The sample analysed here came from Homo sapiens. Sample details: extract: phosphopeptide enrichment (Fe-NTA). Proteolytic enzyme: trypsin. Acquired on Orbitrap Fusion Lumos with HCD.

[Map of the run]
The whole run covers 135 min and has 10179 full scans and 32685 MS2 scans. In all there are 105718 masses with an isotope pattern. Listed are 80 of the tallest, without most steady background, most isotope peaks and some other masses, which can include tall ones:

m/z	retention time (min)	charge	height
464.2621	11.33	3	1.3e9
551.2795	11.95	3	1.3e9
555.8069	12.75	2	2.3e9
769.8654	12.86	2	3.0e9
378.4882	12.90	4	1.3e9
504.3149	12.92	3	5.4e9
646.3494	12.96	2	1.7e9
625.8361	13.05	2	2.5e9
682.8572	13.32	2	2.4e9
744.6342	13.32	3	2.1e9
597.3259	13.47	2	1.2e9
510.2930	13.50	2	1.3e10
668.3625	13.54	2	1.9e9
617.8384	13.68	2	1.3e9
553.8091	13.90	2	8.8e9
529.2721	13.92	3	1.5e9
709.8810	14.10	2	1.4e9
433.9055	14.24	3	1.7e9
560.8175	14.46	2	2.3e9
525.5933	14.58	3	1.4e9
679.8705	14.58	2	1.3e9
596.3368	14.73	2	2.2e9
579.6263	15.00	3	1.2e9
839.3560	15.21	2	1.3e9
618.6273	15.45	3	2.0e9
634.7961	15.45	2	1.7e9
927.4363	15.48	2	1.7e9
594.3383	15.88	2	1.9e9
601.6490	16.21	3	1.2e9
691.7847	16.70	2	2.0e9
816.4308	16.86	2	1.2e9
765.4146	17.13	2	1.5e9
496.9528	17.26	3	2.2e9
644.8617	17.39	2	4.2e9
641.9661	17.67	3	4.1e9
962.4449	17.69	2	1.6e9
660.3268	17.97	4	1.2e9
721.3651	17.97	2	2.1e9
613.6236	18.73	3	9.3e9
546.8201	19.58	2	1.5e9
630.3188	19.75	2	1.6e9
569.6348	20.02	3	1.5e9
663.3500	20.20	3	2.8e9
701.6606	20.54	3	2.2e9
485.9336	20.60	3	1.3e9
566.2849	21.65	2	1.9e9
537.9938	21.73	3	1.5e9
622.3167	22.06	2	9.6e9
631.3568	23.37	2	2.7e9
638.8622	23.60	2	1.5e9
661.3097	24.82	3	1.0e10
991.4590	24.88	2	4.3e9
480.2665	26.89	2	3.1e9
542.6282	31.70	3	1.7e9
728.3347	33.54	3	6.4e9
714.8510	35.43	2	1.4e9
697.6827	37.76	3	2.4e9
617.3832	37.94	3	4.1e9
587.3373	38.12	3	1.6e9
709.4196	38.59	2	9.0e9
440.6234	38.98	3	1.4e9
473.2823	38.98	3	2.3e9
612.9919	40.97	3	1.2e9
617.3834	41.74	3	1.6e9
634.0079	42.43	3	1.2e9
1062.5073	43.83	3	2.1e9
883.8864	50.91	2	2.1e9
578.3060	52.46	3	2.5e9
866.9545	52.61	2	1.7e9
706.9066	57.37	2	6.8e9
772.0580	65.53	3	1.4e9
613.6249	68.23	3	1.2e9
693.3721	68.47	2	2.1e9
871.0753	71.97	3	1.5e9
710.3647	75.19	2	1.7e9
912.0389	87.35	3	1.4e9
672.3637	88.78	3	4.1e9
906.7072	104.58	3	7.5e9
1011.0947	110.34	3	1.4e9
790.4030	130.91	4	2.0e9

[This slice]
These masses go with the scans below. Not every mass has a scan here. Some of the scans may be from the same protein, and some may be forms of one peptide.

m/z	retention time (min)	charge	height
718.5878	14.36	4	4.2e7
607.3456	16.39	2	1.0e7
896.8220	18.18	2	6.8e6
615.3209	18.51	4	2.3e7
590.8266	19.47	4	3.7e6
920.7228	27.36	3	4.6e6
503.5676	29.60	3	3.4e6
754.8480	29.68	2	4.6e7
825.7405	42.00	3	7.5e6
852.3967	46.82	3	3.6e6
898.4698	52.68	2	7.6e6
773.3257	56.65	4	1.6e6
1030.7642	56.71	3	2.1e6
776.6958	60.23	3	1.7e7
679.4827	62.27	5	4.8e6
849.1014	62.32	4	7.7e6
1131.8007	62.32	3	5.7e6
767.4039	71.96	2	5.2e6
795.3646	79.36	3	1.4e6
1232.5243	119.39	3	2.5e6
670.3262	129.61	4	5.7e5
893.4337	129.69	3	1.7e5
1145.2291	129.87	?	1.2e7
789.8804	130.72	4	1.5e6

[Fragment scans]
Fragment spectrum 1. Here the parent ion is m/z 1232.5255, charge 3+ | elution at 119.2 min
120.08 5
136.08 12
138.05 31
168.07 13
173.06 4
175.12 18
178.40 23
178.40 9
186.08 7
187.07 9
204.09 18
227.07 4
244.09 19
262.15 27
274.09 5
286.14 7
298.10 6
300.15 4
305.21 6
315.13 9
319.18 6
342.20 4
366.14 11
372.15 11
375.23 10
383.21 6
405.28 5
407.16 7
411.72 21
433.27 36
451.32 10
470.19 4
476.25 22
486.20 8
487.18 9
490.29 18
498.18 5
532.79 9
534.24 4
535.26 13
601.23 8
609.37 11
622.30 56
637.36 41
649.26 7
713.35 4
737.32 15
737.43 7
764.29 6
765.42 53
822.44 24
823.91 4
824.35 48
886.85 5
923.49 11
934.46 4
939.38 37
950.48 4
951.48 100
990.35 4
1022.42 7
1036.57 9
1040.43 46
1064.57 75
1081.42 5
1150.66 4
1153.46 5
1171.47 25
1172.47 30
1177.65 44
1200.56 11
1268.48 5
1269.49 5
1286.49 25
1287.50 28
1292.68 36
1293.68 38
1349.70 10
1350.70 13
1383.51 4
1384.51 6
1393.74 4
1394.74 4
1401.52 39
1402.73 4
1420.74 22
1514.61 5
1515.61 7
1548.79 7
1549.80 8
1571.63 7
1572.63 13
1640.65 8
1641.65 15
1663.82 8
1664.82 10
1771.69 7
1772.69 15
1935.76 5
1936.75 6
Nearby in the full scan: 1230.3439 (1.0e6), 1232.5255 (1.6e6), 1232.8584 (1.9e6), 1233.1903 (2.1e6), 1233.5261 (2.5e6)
Annotated peaks: 175.12 (y1) | 262.15 (y2) | 375.23 (y3) | 535.26 (y4) | 622.30 (y5) | 737.32 (y6) | 824.35 (y7) | 939.38 (y8) | 1040.43 (y9) | 1171.47 (y10) | 1286.49 (y11) | 1401.52 (y12) | 1514.61 (y13) | 1571.63 (y14) | 433.27 (b1) | 490.29 (b2) | 637.36 (b3) | 765.42 (b4) | 822.44 (b5) | 951.48 (b6) | 1064.57 (b7) | 1177.65 (b8) | 1292.68 (b9) | 1349.70 (b10) | 1420.74 (b11) | 1548.79 (b12) | 1663.82 (b13) | 1022.42 (y9-H2O) | 1153.46 (y10-H2O) | 1268.48 (y11-H2O) | 1383.51 (y12-H2O) | 1640.65 (y15-H3PO4) | 1771.69 (y16-H3PO4) | 934.46 (b6-NH3) | 1402.73 (b11-H2O) | 405.28 (a1) | 609.37 (a3) | 737.43 (a4) | 923.49 (a6) | 1036.57 (a7) | 173.06 (internal DG) | 187.07 (internal GE) | 244.09 (internal QD) | 286.14 (internal LDG) | 300.15 (internal GEL) | 315.13 (internal QGE) | 342.20 (internal LLD) | 372.15 (internal DGAQ) | 407.16 (internal QDY) | 120.08 (immonium F) | 136.08 (immonium Y) | 305.21 (intact tag) | 1172.47 (y10 isotope) | 1269.49 (y11-H2O isotope) | 1287.50 (y11 isotope) | 1293.68 (b9 isotope) | 1350.70 (b10 isotope) | 1384.51 (y12-H2O isotope) | 1515.61 (y13 isotope) | 1549.80 (b12 isotope) | 1572.63 (y14 isotope) | 1641.65 (y15-H3PO4 isotope) | 1664.82 (b13 isotope)
Ranking:
1. (tmtpro)-QGFQGELLDGAQDYMS(ph)GLDDMTDSDSC(cam)LSR, 98%
Protein: Zinc finger E-box-binding homeobox 2 (ZEB2, O60315)

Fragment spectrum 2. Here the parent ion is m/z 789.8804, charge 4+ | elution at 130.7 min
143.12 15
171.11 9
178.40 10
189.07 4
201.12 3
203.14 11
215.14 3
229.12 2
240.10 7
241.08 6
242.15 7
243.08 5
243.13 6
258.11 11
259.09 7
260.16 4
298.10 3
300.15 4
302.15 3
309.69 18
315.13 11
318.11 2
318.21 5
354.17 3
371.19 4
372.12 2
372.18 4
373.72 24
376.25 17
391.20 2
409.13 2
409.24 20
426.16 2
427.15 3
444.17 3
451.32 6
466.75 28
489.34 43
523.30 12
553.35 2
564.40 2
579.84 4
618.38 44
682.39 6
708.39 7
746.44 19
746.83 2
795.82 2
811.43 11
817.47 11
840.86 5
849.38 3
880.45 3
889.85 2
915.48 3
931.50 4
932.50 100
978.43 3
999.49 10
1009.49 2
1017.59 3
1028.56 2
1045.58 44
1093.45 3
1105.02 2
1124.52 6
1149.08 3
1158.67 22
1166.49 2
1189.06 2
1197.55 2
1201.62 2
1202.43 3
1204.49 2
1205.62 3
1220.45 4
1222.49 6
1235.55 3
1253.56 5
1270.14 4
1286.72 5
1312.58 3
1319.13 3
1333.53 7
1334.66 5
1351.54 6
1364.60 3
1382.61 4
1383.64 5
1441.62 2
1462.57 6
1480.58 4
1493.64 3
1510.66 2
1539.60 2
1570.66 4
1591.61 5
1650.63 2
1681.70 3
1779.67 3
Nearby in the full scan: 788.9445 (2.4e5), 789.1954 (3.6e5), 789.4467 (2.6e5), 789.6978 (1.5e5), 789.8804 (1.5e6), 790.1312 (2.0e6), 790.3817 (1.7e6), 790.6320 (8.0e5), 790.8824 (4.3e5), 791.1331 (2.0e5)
Annotated peaks: 203.14 (y2) | 260.16 (y3) | 391.20 (y4) | 1201.62 (y11) | 376.25 (b1) | 489.34 (b2) | 618.38 (b3) | 746.44 (b4) | 817.47 (b5) | 932.50 (b6) | 1045.58 (b7) | 1158.67 (b8) | 1286.72 (b9) | 1105.02 (b16^2) | 1319.13 (b20^2) | 1383.64 (b21^2) | 242.15 (y3-H2O) | 1382.61 (y24-NH3^2) | 915.48 (b6-NH3) | 1028.56 (b7-NH3) | 1149.08 (b18-H3PO4^2) | 1189.06 (b18-H2O^2) | 1205.62 (b19-H3PO4^2) | 1270.14 (b20-H3PO4^2) | 1334.66 (b21-H3PO4^2) | 1017.59 (a7) | 143.12 (internal GL-CO) | 171.11 (internal GL) | 189.07 (internal MG) | 201.12 (internal DL-CO) | 215.14 (internal IE-CO) | 229.12 (internal DL) | 240.10 (internal EQ-H2O) | 241.08 (internal EE-H2O) | 243.13 (internal IE) | 258.11 (internal EQ) | 259.09 (internal EE) | 300.15 (internal ADL) | 302.15 (internal MGL) | 315.13 (internal QAD) | 318.11 (internal EMG) | 354.17 (internal LEE-H2O) | 371.19 (internal IEQ) | 372.18 (internal LEE) | 444.17 (internal EQAD) | 553.35 (internal PRSVL) | 682.39 (internal PRSVLE)
Ranking:
1. (tmtpro)-AIEQADLLQEEDES(ph)PRSVLEEMGLA, 98%
Protein: AP-1 complex subunit sigma-1A (AP1S1, P61966)

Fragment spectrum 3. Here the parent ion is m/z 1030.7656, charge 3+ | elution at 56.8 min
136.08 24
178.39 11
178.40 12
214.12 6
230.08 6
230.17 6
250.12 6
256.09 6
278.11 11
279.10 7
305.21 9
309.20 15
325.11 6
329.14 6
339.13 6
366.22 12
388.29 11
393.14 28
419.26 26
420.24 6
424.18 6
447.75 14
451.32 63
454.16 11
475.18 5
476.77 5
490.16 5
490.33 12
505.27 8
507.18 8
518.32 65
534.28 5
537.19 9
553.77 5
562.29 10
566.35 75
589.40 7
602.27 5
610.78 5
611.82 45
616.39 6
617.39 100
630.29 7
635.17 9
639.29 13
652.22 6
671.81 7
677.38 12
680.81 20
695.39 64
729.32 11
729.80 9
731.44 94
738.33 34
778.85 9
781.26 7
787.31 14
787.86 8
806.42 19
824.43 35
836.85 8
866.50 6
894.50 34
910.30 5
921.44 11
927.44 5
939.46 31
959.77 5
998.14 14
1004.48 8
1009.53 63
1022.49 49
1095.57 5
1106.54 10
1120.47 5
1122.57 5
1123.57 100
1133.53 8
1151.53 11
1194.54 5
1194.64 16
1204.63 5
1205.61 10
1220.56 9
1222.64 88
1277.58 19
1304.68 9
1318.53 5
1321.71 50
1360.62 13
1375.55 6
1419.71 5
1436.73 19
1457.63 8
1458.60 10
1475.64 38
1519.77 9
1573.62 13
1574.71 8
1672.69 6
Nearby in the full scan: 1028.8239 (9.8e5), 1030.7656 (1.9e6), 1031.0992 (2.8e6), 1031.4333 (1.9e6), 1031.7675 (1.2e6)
Annotated peaks: 451.32 (y1) | 566.35 (y2) | 695.39 (y3) | 824.43 (y4) | 939.46 (y5) | 1120.47 (y6) | 419.26 (b1) | 518.32 (b2) | 617.39 (b3) | 731.44 (b4) | 894.50 (b5) | 1009.53 (b6) | 1123.57 (b7) | 1222.64 (b8) | 1321.71 (b9) | 1436.73 (b10) | 677.38 (y3-H2O) | 806.42 (y4-H2O) | 921.44 (y5-H2O) | 1022.49 (y6-H3PO4) | 1151.53 (y7-H3PO4) | 1318.53 (y8-H3PO4) | 1375.55 (y9-H3PO4) | 1106.54 (b7-NH3) | 1204.63 (b8-H2O) | 1205.61 (b8-NH3) | 1304.68 (b9-NH3) | 1419.71 (b10-NH3) | 1519.77 (b11-H3PO4) | 490.33 (a2) | 589.40 (a3) | 866.50 (a5) | 1095.57 (a7) | 1194.64 (a8) | 214.12 (internal VN) | 230.08 (internal DN) | 250.12 (internal NY-CO) | 278.11 (internal NY) | 279.10 (internal YD) | 329.14 (internal DNV) | 393.14 (internal NYD) | 507.18 (internal NYDN) | 136.08 (immonium Y) | 305.21 (intact tag)
Ranking:
1. (tmtpro)-NVVNYDNVVDT(ph)GS(ph)ET(ph)DEEDK(tmtpro), 98%
Protein: Zinc finger E-box-binding homeobox 2 (ZEB2, O60315)

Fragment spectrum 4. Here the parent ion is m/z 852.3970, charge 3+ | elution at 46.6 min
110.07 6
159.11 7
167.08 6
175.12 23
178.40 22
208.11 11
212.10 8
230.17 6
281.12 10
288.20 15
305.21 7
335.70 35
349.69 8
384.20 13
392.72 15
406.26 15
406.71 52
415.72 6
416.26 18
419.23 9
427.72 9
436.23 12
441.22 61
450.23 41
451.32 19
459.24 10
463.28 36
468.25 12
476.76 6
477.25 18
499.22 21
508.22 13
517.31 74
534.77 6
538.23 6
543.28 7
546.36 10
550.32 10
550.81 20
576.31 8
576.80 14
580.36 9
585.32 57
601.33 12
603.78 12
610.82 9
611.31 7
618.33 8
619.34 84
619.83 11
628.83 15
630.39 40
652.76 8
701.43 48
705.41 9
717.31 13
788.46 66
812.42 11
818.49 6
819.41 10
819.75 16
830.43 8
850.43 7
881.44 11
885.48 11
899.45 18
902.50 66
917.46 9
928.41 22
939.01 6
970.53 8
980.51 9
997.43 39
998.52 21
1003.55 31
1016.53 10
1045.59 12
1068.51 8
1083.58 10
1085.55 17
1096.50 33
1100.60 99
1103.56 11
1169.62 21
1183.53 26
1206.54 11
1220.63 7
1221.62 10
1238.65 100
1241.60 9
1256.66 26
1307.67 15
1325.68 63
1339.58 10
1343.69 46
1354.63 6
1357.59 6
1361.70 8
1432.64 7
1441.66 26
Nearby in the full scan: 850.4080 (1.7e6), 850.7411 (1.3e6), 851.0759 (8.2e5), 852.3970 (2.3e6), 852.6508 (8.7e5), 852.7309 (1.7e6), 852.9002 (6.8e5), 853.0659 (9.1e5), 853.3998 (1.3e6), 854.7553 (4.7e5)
Annotated peaks: 175.12 (y1) | 288.20 (y2) | 416.26 (y3) | 517.31 (y4) | 630.39 (y5) | 701.43 (y6) | 788.46 (y7) | 902.50 (y8) | 1003.55 (y9) | 1100.60 (y10) | 550.81 (y10^2) | 1354.63 (y12) | 1441.66 (y13) | 406.26 (b1) | 463.28 (b2) | 550.32 (b3) | 717.31 (b4) | 928.41 (b6) | 885.48 (y8-NH3) | 1083.58 (y10-NH3) | 1169.62 (y11-H3PO4) | 585.32 (y11-H3PO4^2) | 1256.66 (y12-H3PO4) | 628.83 (y12-H3PO4^2) | 1343.69 (y13-H3PO4) | 619.34 (b4-H3PO4) | 830.43 (b6-H3PO4) | 917.46 (b7-H3PO4) | 997.43 (b7-H2O) | 1016.53 (b8-H3PO4) | 1096.50 (b8-H2O) | 1103.56 (b9-H3PO4) | 1183.53 (b9-H2O) | 1357.59 (b11-H3PO4) | 212.10 (internal PN) | 305.21 (intact tag)
Ranking:
1. (tmtpro)-TGSS(ph)PNSVSSS(ph)PTNSAITQLR, 98%
Protein: Zinc finger E-box-binding homeobox 2 (ZEB2, O60315)

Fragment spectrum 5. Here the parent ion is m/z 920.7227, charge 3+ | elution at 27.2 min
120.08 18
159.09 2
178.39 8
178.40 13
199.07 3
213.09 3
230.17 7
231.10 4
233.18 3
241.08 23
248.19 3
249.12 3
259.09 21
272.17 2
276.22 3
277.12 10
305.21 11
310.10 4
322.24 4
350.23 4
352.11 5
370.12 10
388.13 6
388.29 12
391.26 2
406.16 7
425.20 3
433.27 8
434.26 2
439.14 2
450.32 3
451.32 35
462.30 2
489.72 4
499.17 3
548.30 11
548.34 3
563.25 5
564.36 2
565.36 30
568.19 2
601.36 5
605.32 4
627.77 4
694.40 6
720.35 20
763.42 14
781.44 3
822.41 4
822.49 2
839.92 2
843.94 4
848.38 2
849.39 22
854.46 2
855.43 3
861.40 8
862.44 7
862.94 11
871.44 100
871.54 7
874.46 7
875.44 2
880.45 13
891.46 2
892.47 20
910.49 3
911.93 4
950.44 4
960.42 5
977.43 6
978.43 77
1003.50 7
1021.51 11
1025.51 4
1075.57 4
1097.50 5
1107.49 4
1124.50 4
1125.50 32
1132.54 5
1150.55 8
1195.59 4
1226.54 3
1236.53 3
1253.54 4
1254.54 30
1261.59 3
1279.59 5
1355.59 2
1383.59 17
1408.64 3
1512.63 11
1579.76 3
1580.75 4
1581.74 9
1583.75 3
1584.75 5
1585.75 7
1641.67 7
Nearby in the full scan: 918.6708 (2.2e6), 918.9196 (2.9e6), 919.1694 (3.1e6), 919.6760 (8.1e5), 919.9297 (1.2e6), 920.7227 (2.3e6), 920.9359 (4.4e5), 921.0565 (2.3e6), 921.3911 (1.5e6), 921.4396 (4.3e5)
Annotated peaks: 451.32 (y1) | 565.36 (y2) | 694.40 (y3) | 861.40 (y4) | 433.27 (b1) | 548.30 (b2) | 605.32 (b3) | 720.35 (b4) | 849.39 (b5) | 978.43 (b6) | 1125.50 (b7) | 1254.54 (b8) | 1383.59 (b9) | 1512.63 (b10) | 1641.67 (b11) | 548.34 (y2-NH3) | 763.42 (y4-H3PO4) | 892.47 (y5-H3PO4) | 1021.51 (y6-H3PO4) | 1150.55 (y7-H3PO4) | 1279.59 (y8-H3PO4) | 1408.64 (y9-H3PO4) | 960.42 (b6-H2O) | 1107.49 (b7-H2O) | 1236.53 (b8-H2O) | 950.44 (a6) | 1097.50 (a7) | 1226.54 (a8) | 1355.59 (a9) | 231.10 (internal EE-CO) | 241.08 (internal EE-H2O) | 249.12 (internal EF-CO) | 259.09 (internal EE) | 277.12 (internal EF) | 370.12 (internal EEE-H2O) | 388.13 (internal EEE) | 406.16 (internal EEF) | 120.08 (immonium F) | 305.21 (intact tag)
Ranking:
1. (tmtpro)-QDGDEEFEEEEEES(ph)ENK(tmtpro), 99%
Protein: Zinc finger E-box-binding homeobox 2 (ZEB2, O60315)

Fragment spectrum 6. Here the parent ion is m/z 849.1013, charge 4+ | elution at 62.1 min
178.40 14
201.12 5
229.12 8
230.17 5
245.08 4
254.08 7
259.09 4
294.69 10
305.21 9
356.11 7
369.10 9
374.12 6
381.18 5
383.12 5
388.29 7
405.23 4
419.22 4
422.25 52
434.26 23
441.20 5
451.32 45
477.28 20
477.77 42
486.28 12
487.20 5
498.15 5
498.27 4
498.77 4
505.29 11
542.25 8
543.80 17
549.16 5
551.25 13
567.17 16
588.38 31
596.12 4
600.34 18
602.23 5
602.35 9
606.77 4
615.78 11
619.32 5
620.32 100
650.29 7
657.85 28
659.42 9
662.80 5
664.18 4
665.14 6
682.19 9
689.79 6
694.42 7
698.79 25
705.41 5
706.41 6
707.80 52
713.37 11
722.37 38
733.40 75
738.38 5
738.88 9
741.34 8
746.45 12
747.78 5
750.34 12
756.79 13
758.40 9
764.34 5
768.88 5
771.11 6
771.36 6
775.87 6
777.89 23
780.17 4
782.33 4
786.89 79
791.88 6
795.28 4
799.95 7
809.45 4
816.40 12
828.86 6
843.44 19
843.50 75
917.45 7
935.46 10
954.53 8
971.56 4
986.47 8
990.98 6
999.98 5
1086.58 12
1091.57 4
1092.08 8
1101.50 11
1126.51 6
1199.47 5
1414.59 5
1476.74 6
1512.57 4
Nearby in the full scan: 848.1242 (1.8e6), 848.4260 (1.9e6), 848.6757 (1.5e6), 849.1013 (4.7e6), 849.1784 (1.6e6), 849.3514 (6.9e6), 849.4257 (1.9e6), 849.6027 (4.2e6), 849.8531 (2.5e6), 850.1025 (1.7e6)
Annotated peaks: 451.32 (y1) | 588.38 (y2) | 294.69 (y2^2) | 659.42 (y3) | 746.45 (y4) | 843.50 (y5) | 422.25 (y5^2) | 971.56 (y6) | 486.28 (y6^2) | 1086.58 (y7) | 543.80 (y7^2) | 600.34 (y8^2) | 657.85 (y9^2) | 722.37 (y10^2) | 786.89 (y11^2) | 843.44 (y12^2) | 434.26 (b1) | 505.29 (b2) | 620.32 (b3) | 733.40 (b4) | 954.53 (y6-NH3) | 477.28 (y6-H2O^2) | 477.77 (y6-NH3^2) | 713.37 (y10-H2O^2) | 777.89 (y11-H2O^2) | 935.46 (y14-H3PO4^2) | 999.98 (y15-H3PO4^2) | 917.45 (b6-H3PO4) | 1199.47 (b8-H3PO4) | 705.41 (a4) | 201.12 (internal DI-CO) | 229.12 (internal DI) | 245.08 (internal DE) | 259.09 (internal EE) | 356.11 (internal EED-H2O) | 374.12 (internal EED) | 487.20 (internal DIEE) | 305.21 (intact tag)
Ranking:
1. (tmtpro)-EADIDS(ph)S(ph)DES(ph)DIEEDIDQPSAHK(tmtpro), 95%
Protein: Cleavage and polyadenylation specificity factor subunit 2 (CPSF2, Q9P2I0)

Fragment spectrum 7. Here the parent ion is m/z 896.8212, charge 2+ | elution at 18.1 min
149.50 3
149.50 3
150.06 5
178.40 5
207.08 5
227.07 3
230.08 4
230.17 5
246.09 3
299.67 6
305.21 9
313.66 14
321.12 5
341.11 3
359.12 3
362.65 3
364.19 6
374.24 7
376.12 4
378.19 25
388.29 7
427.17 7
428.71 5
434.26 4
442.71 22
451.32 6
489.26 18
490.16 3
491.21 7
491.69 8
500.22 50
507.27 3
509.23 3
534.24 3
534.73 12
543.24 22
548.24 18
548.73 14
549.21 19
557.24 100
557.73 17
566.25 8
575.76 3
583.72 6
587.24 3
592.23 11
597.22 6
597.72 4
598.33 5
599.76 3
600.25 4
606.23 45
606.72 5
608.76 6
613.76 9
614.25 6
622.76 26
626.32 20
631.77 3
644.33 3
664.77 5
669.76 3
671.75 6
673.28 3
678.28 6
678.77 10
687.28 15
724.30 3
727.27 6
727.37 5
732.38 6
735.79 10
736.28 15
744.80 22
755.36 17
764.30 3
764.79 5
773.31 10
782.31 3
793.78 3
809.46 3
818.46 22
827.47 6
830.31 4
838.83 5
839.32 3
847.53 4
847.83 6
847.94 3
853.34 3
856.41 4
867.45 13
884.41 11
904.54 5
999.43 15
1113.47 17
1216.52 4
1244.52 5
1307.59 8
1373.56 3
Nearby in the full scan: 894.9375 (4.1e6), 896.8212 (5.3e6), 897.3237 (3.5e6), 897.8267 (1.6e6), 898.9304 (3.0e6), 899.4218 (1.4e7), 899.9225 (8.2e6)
Annotated peaks: 150.06 (y1) | 207.08 (y2) | 587.24 (b2) | 724.30 (b3) | 853.34 (b4) | 549.21 (b6^2) | 606.23 (b7^2) | 671.75 (b8^2) | 793.78 (b10^2) | 489.26 (b2-H3PO4) | 626.32 (b3-H3PO4) | 755.36 (b4-H3PO4) | 884.41 (b5-H3PO4) | 999.43 (b6-H3PO4) | 500.22 (b6-H3PO4^2) | 1113.47 (b7-H3PO4) | 557.24 (b7-H3PO4^2) | 597.22 (b7-H2O^2) | 597.72 (b7-NH3^2) | 1244.52 (b8-H3PO4) | 622.76 (b8-H3PO4^2) | 1373.56 (b9-H3PO4) | 687.28 (b9-H3PO4^2) | 744.80 (b10-H3PO4^2) | 773.31 (b11-H3PO4^2) | 847.83 (prec-H3PO4^2) | 230.08 (internal DN) | 246.09 (internal NM) | 341.11 (internal EDN-H2O) | 359.12 (internal EDN) | 376.12 (internal MED) | 490.16 (internal EDNM) | 305.21 (intact tag)
Ranking:
1. (tmtpro)-S(ph)DHEEDNMEDGM, 99%
Protein: Zinc finger E-box-binding homeobox 2 (ZEB2, O60315)

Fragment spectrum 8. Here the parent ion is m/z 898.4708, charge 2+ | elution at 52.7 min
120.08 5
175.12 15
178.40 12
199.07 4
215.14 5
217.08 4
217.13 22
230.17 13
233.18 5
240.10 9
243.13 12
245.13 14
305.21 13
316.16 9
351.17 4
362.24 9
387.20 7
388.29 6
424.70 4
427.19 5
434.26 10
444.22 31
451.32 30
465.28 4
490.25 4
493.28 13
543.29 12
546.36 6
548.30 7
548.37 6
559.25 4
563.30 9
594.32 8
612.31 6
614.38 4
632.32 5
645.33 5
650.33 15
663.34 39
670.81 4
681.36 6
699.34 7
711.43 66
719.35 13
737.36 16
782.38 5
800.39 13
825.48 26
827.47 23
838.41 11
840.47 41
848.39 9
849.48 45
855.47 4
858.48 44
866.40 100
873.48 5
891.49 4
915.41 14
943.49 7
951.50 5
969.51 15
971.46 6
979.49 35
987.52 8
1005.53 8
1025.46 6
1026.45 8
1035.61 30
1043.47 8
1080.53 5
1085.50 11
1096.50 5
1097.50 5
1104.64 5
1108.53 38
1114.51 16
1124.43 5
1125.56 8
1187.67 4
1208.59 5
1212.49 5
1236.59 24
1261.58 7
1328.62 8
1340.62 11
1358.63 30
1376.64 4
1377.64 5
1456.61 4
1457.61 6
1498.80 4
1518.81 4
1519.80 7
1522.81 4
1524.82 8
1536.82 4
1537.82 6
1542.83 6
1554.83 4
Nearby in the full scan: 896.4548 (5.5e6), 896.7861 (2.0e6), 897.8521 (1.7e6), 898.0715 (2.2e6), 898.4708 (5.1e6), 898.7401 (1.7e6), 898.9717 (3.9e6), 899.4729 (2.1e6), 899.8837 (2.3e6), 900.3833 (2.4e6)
Annotated peaks: 451.32 (y1) | 614.38 (y2) | 711.43 (y3) | 825.48 (y4) | 1035.61 (y6) | 362.24 (b1) | 493.28 (b2) | 594.32 (b3) | 971.46 (b6) | 1085.50 (b7) | 1104.64 (y7-H3PO4) | 663.34 (b4-H3PO4) | 873.48 (b6-H3PO4) | 987.52 (b7-H3PO4) | 465.28 (a2) | 849.48 (prec-H3PO4^2) | 305.21 (intact tag)
Ranking:
1. (tmtpro)-GMTS(ph)PINPYK(tmtpro), 99%
Protein: Zinc finger E-box-binding homeobox 2 (ZEB2, O60315)

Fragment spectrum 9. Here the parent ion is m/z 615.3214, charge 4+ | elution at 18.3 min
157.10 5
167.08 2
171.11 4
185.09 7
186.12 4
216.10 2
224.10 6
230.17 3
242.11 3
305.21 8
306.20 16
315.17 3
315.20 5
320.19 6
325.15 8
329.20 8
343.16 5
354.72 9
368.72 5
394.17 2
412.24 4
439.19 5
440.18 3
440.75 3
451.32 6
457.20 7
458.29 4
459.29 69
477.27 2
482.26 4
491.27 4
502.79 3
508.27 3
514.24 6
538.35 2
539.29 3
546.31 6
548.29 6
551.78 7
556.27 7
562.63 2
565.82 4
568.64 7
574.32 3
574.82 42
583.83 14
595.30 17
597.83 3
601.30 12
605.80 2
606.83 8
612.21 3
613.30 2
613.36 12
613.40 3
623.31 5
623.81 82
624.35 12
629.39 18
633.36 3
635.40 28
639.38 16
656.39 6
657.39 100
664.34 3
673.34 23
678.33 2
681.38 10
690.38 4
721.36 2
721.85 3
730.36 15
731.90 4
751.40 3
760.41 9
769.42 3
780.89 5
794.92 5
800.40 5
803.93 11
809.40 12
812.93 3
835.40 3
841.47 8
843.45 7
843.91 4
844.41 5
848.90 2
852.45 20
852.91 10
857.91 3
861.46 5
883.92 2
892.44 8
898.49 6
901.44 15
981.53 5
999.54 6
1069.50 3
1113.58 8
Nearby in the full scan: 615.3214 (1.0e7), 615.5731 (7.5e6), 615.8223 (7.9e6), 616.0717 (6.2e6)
Annotated peaks: 451.32 (y1) | 538.35 (y2) | 635.40 (y3) | 508.27 (y6^2) | 551.78 (y7^2) | 595.30 (y8^2) | 623.81 (y9^2) | 673.34 (y10^2) | 730.36 (y11^2) | 780.89 (y12^2) | 809.40 (y13^2) | 852.91 (y14^2) | 901.44 (y15^2) | 601.30 (y15^3) | 459.29 (b2) | 657.39 (b4) | 841.47 (b6) | 898.49 (b7) | 999.54 (b8) | 1113.58 (b9) | 502.79 (y7-H3PO4^2) | 546.31 (y8-H3PO4^2) | 574.82 (y9-H3PO4^2) | 624.35 (y10-H3PO4^2) | 664.34 (y10-H2O^2) | 681.38 (y11-H3PO4^2) | 721.36 (y11-H2O^2) | 721.85 (y11-NH3^2) | 731.90 (y12-H3PO4^2) | 760.41 (y13-H3PO4^2) | 800.40 (y13-H2O^2) | 803.93 (y14-H3PO4^2) | 843.91 (y14-H2O^2) | 844.41 (y14-NH3^2) | 852.45 (y15-H3PO4^2) | 892.44 (y15-H2O^2) | 639.38 (b4-H2O) | 981.53 (b8-H2O) | 629.39 (a4) | 157.10 (internal VG) | 167.08 (internal PS-H2O) | 185.09 (internal PS) | 216.10 (internal TN) | 224.10 (internal PSG-H2O) | 242.11 (internal PSG) | 315.17 (internal TNV) | 343.16 (internal TPSG) | 457.20 (internal PSGTN) | 556.27 (internal PSGTNV) | 305.21 (intact tag)
Ranking:
1. (tmtpro)-PGPTPSGTNVGSSGRS(ph)PSK(tmtpro), 90%
2. (tmtpro)-PGPTPSGTNVGSS(ph)GRSPSK(tmtpro), 10%
These differ only in where the modification sits.
Protein: Protein transport protein Sec61 subunit beta (SEC61B, P60468)

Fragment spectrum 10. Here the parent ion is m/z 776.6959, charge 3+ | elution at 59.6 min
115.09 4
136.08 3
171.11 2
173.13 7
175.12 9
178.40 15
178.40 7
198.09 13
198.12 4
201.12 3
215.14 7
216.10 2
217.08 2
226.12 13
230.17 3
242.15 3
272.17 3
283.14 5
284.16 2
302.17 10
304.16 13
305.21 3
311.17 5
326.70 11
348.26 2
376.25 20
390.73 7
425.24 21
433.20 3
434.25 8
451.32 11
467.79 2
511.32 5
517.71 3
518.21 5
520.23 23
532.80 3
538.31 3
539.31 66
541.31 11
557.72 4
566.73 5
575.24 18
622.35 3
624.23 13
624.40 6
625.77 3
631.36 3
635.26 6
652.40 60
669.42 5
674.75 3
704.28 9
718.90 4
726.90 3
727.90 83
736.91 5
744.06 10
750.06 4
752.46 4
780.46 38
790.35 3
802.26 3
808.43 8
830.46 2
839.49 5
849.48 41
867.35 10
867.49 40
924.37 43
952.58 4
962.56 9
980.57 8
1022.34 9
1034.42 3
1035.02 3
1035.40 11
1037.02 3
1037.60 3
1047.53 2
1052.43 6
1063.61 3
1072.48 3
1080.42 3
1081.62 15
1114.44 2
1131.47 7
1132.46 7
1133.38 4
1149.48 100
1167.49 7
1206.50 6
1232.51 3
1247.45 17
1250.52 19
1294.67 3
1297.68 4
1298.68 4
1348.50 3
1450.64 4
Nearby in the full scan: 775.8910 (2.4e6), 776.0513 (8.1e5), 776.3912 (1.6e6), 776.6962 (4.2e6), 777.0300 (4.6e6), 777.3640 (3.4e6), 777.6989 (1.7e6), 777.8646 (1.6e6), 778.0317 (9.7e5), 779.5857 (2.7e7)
Annotated peaks: 175.12 (y1) | 304.16 (y2) | 433.20 (y3) | 520.23 (y4) | 635.26 (y5) | 802.26 (y6) | 1022.34 (y8) | 1247.45 (y10) | 624.23 (y10^2) | 1348.50 (y11) | 674.75 (y11^2) | 376.25 (b1) | 539.31 (b2) | 652.40 (b3) | 780.46 (b4) | 867.49 (b5) | 980.57 (b6) | 1081.62 (b7) | 704.28 (y6-H3PO4) | 867.35 (y7-H3PO4) | 924.37 (y8-H3PO4) | 1052.43 (y9-H3PO4) | 1133.38 (y9-NH3) | 1149.48 (y10-H3PO4) | 575.24 (y10-H3PO4^2) | 1250.52 (y11-H3PO4) | 625.77 (y11-H3PO4^2) | 1450.64 (y13-H3PO4) | 849.48 (b5-H2O) | 962.56 (b6-H2O) | 1063.61 (b7-H2O) | 348.26 (a1) | 511.32 (a2) | 624.40 (a3) | 752.46 (a4) | 839.49 (a5) | 952.58 (a6) | 173.13 (internal SI-CO) | 198.09 (internal QS-H2O) | 198.12 (internal PQ-CO) | 201.12 (internal SI) | 215.14 (internal IT) | 216.10 (internal QS) | 217.08 (internal SE) | 226.12 (internal PQ) | 242.15 (internal LQ) | 283.14 (internal PQG) | 284.16 (internal SIT-H2O) | 302.17 (internal SIT) | 136.08 (immonium Y) | 305.21 (intact tag)
Ranking:
1. (tmtpro)-AYLQSITPQGYS(ph)DSEER, 99%
Protein: Zinc finger E-box-binding homeobox 2 (ZEB2, O60315)

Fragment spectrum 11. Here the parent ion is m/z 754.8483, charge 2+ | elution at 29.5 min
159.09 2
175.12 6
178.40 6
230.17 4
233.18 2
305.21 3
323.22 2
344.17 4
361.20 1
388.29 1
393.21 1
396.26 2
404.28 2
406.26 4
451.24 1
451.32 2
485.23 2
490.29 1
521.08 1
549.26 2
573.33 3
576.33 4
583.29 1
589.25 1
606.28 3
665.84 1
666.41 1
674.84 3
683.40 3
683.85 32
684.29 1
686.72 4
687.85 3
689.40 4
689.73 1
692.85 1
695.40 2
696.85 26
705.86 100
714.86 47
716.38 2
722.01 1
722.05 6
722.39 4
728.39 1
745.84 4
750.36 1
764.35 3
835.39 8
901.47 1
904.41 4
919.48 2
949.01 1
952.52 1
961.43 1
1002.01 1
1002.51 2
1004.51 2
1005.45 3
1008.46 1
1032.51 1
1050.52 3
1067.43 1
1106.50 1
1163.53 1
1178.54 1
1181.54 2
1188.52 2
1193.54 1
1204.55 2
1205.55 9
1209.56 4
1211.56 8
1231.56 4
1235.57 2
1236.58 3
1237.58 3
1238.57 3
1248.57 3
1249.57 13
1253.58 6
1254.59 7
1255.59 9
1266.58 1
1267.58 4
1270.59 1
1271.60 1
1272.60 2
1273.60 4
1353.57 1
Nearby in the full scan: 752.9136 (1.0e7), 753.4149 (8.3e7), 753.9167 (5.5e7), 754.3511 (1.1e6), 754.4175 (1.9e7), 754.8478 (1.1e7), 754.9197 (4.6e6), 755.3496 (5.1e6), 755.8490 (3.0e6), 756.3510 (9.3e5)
Annotated peaks: 175.12 (y1) | 361.20 (y2) | 549.26 (y4) | 606.28 (y5) | 764.35 (y7) | 835.39 (y8) | 406.26 (b1) | 344.17 (y2-NH3) | 589.25 (y5-NH3) | 904.41 (y9-H3PO4) | 1005.45 (y10-H3PO4) | 576.33 (b3-H3PO4) | 919.48 (b8-H3PO4) | 1050.52 (b9-H3PO4) | 705.86 (prec-H3PO4^2) | 745.84 (prec-H2O^2) | 159.09 (immonium W) | 305.21 (intact tag)
Ranking:
1. (tmtpro)-TTS(ph)AGTGGMWR, 85%
2. (tmtpro)-TT(ph)SAGTGGMWR, 10%
These differ only in where the modification sits.
Protein: Protein transport protein Sec61 subunit beta (SEC61B, P60468)

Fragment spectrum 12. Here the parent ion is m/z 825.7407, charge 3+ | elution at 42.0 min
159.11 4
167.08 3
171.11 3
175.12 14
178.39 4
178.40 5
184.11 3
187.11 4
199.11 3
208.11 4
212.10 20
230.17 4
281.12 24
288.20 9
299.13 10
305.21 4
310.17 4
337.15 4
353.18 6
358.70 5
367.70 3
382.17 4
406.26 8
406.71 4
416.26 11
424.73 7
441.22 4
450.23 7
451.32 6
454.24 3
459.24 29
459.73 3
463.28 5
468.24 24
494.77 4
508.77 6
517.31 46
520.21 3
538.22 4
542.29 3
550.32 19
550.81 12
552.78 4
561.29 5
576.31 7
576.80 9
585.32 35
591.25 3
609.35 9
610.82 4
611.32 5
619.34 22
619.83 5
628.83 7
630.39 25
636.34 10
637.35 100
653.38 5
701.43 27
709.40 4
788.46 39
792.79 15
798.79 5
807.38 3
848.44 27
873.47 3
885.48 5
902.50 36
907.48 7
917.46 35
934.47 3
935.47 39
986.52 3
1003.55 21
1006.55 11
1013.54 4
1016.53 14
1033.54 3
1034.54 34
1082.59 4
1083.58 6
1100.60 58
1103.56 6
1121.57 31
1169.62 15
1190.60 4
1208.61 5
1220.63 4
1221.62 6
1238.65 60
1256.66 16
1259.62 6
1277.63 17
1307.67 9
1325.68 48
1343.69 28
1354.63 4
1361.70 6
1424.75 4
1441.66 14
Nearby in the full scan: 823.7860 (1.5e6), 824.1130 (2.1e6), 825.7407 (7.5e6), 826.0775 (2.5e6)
Against scan 4, this peptide measures about 79.97 Da lighter. Recurring here: that scan's y6, y7, y8, y9, y10, y10^2, y12 and y13. Moved by the same mass: that scan's b4 to 637.35, b6 to 848.44.
Annotated peaks: 175.12 (y1) | 288.20 (y2) | 416.26 (y3) | 517.31 (y4) | 630.39 (y5) | 701.43 (y6) | 788.46 (y7) | 902.50 (y8) | 1003.55 (y9) | 1100.60 (y10) | 550.81 (y10^2) | 1354.63 (y12) | 1441.66 (y13) | 406.26 (b1) | 463.28 (b2) | 550.32 (b3) | 637.35 (b4) | 848.44 (b6) | 935.47 (b7) | 1034.54 (b8) | 1121.57 (b9) | 1208.61 (b10) | 885.48 (y8-NH3) | 986.52 (y9-NH3) | 1082.59 (y10-H2O) | 1083.58 (y10-NH3) | 542.29 (y10-NH3^2) | 1169.62 (y11-H3PO4) | 585.32 (y11-H3PO4^2) | 1256.66 (y12-H3PO4) | 628.83 (y12-H3PO4^2) | 1343.69 (y13-H3PO4) | 619.34 (b4-H2O) | 917.46 (b7-H2O) | 1016.53 (b8-H2O) | 1103.56 (b9-H2O) | 1190.60 (b10-H2O) | 1277.63 (b11-H3PO4) | 609.35 (a4) | 907.48 (a7) | 1006.55 (a8) | 159.11 (internal SV-CO) | 171.11 (internal PT-CO) | 184.11 (internal PN-CO) | 187.11 (internal SV) | 199.11 (internal PT) | 212.10 (internal PN) | 281.12 (internal SPN-H2O) | 299.13 (internal SPN) | 305.21 (intact tag)
Ranking:
1. (tmtpro)-TGSSPNSVSSS(ph)PTNSAITQLR, 99%
Protein: Zinc finger E-box-binding homeobox 2 (ZEB2, O60315)

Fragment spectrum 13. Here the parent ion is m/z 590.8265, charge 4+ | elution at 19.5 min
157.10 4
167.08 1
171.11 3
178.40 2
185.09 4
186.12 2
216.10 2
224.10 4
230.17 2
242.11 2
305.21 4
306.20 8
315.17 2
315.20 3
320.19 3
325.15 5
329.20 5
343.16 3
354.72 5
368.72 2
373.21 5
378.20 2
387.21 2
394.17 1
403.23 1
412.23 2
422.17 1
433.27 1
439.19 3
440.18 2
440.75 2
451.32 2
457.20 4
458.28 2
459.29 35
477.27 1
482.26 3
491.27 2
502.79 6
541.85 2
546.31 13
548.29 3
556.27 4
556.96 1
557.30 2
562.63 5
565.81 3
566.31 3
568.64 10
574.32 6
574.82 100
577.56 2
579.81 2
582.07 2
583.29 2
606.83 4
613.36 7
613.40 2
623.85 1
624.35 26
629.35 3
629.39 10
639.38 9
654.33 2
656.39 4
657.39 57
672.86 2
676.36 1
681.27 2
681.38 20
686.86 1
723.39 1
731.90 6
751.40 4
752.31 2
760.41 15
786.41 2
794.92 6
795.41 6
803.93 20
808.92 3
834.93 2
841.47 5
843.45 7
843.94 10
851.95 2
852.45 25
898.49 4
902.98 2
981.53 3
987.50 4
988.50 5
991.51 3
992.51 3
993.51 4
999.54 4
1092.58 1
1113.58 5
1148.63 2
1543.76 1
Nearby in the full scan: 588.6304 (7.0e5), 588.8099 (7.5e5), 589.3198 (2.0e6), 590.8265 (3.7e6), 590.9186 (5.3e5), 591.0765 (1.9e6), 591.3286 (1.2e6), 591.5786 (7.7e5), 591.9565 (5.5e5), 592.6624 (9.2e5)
Annotated peaks: 451.32 (y1) | 502.79 (y7^2) | 546.31 (y8^2) | 1148.63 (y9) | 574.82 (y9^2) | 624.35 (y10^2) | 681.38 (y11^2) | 731.90 (y12^2) | 760.41 (y13^2) | 803.93 (y14^2) | 852.45 (y15^2) | 568.64 (y15^3) | 902.98 (y16^2) | 459.29 (b2) | 657.39 (b4) | 841.47 (b6) | 898.49 (b7) | 999.54 (b8) | 1113.58 (b9) | 565.81 (y9-H2O^2) | 566.31 (y9-NH3^2) | 672.86 (y11-NH3^2) | 723.39 (y12-NH3^2) | 751.40 (y13-H2O^2) | 794.92 (y14-H2O^2) | 795.41 (y14-NH3^2) | 843.45 (y15-H2O^2) | 843.94 (y15-NH3^2) | 639.38 (b4-H2O) | 981.53 (b8-H2O) | 629.39 (a4) | 157.10 (internal VG) | 167.08 (internal PS(-h2o)) | 185.09 (internal PS) | 216.10 (internal TN) | 224.10 (internal PSG-H2O) | 242.11 (internal PSG) | 315.17 (internal TNV) | 343.16 (internal TPSG) | 457.20 (internal PSGTN) | 556.27 (internal PSGTNV) | 305.21 (intact tag)
Ranking:
1. (tmtpro)-PGPTPSGTNVGSSGRSPS(-h2o)K(tmtpro), 30%
2. (tmtpro)-PGPTPSGTNVGSS(-h2o)GRSPSK(tmtpro), 30%
3. (tmtpro)-PGPTPSGTNVGSSGRS(-h2o)PSK(tmtpro), 30%
These differ only in where the modification sits.
Protein: Protein transport protein Sec61 subunit beta (SEC61B, P60468)

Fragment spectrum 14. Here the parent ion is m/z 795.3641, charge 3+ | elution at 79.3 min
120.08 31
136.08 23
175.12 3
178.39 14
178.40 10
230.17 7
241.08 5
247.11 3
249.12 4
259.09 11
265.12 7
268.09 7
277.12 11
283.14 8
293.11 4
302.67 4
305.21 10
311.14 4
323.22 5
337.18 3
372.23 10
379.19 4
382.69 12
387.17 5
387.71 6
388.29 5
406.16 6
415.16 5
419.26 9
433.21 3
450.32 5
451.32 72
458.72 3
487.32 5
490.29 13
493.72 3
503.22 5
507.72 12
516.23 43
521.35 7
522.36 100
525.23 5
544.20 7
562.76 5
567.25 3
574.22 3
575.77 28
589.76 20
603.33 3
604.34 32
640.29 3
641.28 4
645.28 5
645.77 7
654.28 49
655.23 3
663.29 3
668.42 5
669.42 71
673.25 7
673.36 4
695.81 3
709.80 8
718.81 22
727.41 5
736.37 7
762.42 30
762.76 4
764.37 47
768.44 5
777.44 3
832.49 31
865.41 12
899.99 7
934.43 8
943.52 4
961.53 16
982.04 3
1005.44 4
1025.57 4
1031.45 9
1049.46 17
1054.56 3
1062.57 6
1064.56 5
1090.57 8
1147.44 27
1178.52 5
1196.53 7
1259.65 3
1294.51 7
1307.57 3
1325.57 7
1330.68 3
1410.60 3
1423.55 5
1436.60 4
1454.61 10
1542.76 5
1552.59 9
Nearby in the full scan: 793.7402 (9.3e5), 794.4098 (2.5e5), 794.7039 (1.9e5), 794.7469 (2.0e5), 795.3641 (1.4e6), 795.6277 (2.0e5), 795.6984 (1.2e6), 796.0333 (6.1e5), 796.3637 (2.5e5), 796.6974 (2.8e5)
Annotated peaks: 451.32 (y1) | 522.36 (y2) | 669.42 (y3) | 832.49 (y4) | 961.53 (y5) | 1090.57 (y6) | 419.26 (b1) | 490.29 (b2) | 604.34 (b3) | 764.37 (b4) | 865.41 (b5) | 1147.44 (b7) | 1294.51 (b8) | 1423.55 (b9) | 1552.59 (b10) | 943.52 (y5-H2O) | 934.43 (b6-H3PO4) | 1049.46 (b7-H3PO4) | 1196.53 (b8-H3PO4) | 1325.57 (b9-H3PO4) | 1454.61 (b10-H3PO4) | 736.37 (a4) | 241.08 (internal EE-H2O) | 249.12 (internal FE-CO) | 259.09 (internal EE) | 265.12 (internal EY-CO) | 277.12 (internal FE) | 283.14 (internal YF-CO) | 293.11 (internal EY) | 311.14 (internal YF) | 406.16 (internal FEE) | 120.08 (immonium F) | 136.08 (immonium Y) | 305.21 (intact tag)
Ranking:
1. (tmtpro)-NANC(cam)TS(ph)DFEEYFAK(tmtpro), 99%
Protein: Zinc finger E-box-binding homeobox 2 (ZEB2, O60315)

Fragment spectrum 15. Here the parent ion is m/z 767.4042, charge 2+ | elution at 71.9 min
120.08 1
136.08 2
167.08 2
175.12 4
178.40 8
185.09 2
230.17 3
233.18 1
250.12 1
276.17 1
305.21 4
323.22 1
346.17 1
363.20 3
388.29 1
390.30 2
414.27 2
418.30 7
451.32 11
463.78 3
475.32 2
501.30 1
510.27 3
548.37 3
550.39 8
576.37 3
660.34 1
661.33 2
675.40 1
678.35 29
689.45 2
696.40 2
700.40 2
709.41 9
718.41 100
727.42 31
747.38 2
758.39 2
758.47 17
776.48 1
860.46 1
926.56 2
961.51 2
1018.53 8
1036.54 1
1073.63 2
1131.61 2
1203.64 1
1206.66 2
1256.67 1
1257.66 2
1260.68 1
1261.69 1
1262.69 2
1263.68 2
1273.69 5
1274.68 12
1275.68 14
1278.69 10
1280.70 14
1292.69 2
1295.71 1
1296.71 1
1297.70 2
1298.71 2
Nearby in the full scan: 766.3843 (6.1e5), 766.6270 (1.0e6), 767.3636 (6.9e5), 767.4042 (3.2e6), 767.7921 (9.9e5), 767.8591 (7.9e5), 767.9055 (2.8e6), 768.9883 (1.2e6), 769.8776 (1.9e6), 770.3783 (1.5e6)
Annotated peaks: 175.12 (y1) | 276.17 (y2) | 363.20 (y3) | 510.27 (y4) | 678.35 (y6) | 418.30 (b1) | 475.32 (b2) | 576.37 (b3) | 689.45 (b4) | 346.17 (y3-NH3) | 660.34 (y6-H2O) | 661.33 (y6-NH3) | 747.38 (y7-H3PO4) | 860.46 (y8-H3PO4) | 961.51 (y9-H3PO4) | 1018.53 (y10-H3PO4) | 758.47 (b5-H3PO4) | 926.56 (b7-H3PO4) | 1073.63 (b8-H3PO4) | 390.30 (a1) | 548.37 (a3) | 718.41 (prec-H3PO4^2) | 758.39 (prec-H2O^2) | 120.08 (immonium F) | 305.21 (intact tag)
Ranking:
1. (tmtpro)-LGTLS(ph)PAFSTR, 99%
Protein: Staphylococcal nuclease domain-containing protein 1 (SND1, Q7KZF4)

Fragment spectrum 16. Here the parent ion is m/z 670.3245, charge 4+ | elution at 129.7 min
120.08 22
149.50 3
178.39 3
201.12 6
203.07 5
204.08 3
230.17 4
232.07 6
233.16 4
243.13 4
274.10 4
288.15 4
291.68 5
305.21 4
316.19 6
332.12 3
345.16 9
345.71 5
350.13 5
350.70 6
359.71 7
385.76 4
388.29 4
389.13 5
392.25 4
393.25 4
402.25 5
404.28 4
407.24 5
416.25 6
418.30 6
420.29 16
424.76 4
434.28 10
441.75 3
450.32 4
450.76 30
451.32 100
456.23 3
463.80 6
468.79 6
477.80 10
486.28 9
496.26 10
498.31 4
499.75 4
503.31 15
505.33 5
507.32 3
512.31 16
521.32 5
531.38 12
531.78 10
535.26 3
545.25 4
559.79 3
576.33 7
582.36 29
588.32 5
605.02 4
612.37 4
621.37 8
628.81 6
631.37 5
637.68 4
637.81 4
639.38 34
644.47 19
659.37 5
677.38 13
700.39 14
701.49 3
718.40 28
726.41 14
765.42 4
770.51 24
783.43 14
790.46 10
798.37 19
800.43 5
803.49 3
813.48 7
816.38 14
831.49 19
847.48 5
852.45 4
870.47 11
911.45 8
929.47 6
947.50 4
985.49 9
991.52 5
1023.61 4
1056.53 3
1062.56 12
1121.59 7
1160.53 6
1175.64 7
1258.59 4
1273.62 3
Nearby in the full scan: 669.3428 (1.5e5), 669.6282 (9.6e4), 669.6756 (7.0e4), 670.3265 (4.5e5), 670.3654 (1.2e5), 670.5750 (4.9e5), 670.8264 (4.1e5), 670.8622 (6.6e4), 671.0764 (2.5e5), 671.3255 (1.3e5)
Annotated peaks: 451.32 (y1) | 582.36 (y2) | 291.68 (y2^2) | 639.38 (y3) | 726.41 (y4) | 783.43 (y5) | 870.47 (y6) | 985.49 (y7) | 1056.53 (y8) | 1258.59 (y10) | 392.25 (b1) | 505.33 (b2) | 816.38 (b5) | 929.47 (b6) | 1160.53 (b8) | 1273.62 (b9) | 621.37 (y3-H2O) | 765.42 (y5-H2O) | 852.45 (y6-H2O) | 631.37 (b4-H3PO4) | 718.40 (b5-H3PO4) | 798.37 (b5-H2O) | 831.49 (b6-H3PO4) | 911.45 (b6-H2O) | 991.52 (b7-H3PO4) | 1062.56 (b8-H3PO4) | 1175.64 (b9-H3PO4) | 201.12 (internal SL) | 203.07 (internal SD) | 204.08 (internal C(cam)A-CO) | 232.07 (internal C(cam)A) | 274.10 (internal SDA) | 332.12 (internal FSD-H2O) | 345.16 (internal LC(cam)A) | 350.13 (internal FSD) | 389.13 (internal SDAD) | 120.08 (immonium F) | 305.21 (intact tag)
Ranking:
1. (tmtpro)-SLS(ph)GSLC(cam)ALFSDADSGSGMK(tmtpro), 99%
Protein: Isoform 2 of Translation initiation factor eIF2B subunit delta (EIF2B4, Q9UI10-2)

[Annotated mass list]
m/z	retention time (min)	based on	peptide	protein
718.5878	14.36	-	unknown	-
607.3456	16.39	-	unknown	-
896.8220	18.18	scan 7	(tmtpro)-S(ph)DHEEDNMEDGM	ZEB2
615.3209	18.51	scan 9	(tmtpro)-PGPTPSGTNVGSSGRS(ph)PSK(tmtpro) (site uncertain)	SEC61B
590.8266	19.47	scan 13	(tmtpro)-PGPTPSGTNVGSSGRSPS(-h2o)K(tmtpro) (site uncertain)	SEC61B
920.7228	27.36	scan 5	(tmtpro)-QDGDEEFEEEEEES(ph)ENK(tmtpro)	ZEB2
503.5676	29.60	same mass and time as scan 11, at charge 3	(tmtpro)-TTS(ph)AGTGGMWR (site uncertain)	SEC61B
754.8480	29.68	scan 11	(tmtpro)-TTS(ph)AGTGGMWR (site uncertain)	SEC61B
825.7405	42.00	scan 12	(tmtpro)-TGSSPNSVSSS(ph)PTNSAITQLR	ZEB2
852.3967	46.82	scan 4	(tmtpro)-TGSS(ph)PNSVSSS(ph)PTNSAITQLR	ZEB2
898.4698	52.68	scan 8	(tmtpro)-GMTS(ph)PINPYK(tmtpro)	ZEB2
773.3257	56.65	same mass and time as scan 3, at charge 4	(tmtpro)-NVVNYDNVVDT(ph)GS(ph)ET(ph)DEEDK(tmtpro)	ZEB2
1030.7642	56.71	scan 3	(tmtpro)-NVVNYDNVVDT(ph)GS(ph)ET(ph)DEEDK(tmtpro)	ZEB2
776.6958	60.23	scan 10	(tmtpro)-AYLQSITPQGYS(ph)DSEER	ZEB2
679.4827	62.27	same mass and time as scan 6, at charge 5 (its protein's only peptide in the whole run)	(tmtpro)-EADIDS(ph)S(ph)DES(ph)DIEEDIDQPSAHK(tmtpro)	CPSF2 (rests on one peptide)
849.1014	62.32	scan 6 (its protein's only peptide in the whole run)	(tmtpro)-EADIDS(ph)S(ph)DES(ph)DIEEDIDQPSAHK(tmtpro)	CPSF2 (rests on one peptide)
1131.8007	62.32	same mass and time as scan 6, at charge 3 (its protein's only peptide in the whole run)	(tmtpro)-EADIDS(ph)S(ph)DES(ph)DIEEDIDQPSAHK(tmtpro)	CPSF2 (rests on one peptide)
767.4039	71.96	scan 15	(tmtpro)-LGTLS(ph)PAFSTR	SND1
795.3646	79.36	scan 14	(tmtpro)-NANC(cam)TS(ph)DFEEYFAK(tmtpro)	ZEB2
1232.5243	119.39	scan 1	(tmtpro)-QGFQGELLDGAQDYMS(ph)GLDDMTDSDSC(cam)LSR	ZEB2
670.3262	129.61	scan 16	(tmtpro)-SLS(ph)GSLC(cam)ALFSDADSGSGMK(tmtpro)	EIF2B4
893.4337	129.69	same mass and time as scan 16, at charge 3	(tmtpro)-SLS(ph)GSLC(cam)ALFSDADSGSGMK(tmtpro)	EIF2B4
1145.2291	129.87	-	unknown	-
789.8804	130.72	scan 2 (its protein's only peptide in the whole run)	(tmtpro)-AIEQADLLQEEDES(ph)PRSVLEEMGLA	AP1S1 (rests on one peptide)

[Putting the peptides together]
- Scans 1, 3, 4, 5, 7, 8, 10, 12 and 14: 8 peptides of Zinc finger E-box-binding homeobox 2 (ZEB2, O60315). These scans cover residues 24-43, 137-150, 350-370, 644-653, 959-988, 1111-1127, 1154-1170 and 1203-1214 of its 1214 residues.
- Scans 9, 11 and 13: 2 peptides of Protein transport protein Sec61 subunit beta (SEC61B, P60468). These scans cover residues 2-20 and 47-57 of its 96 residues.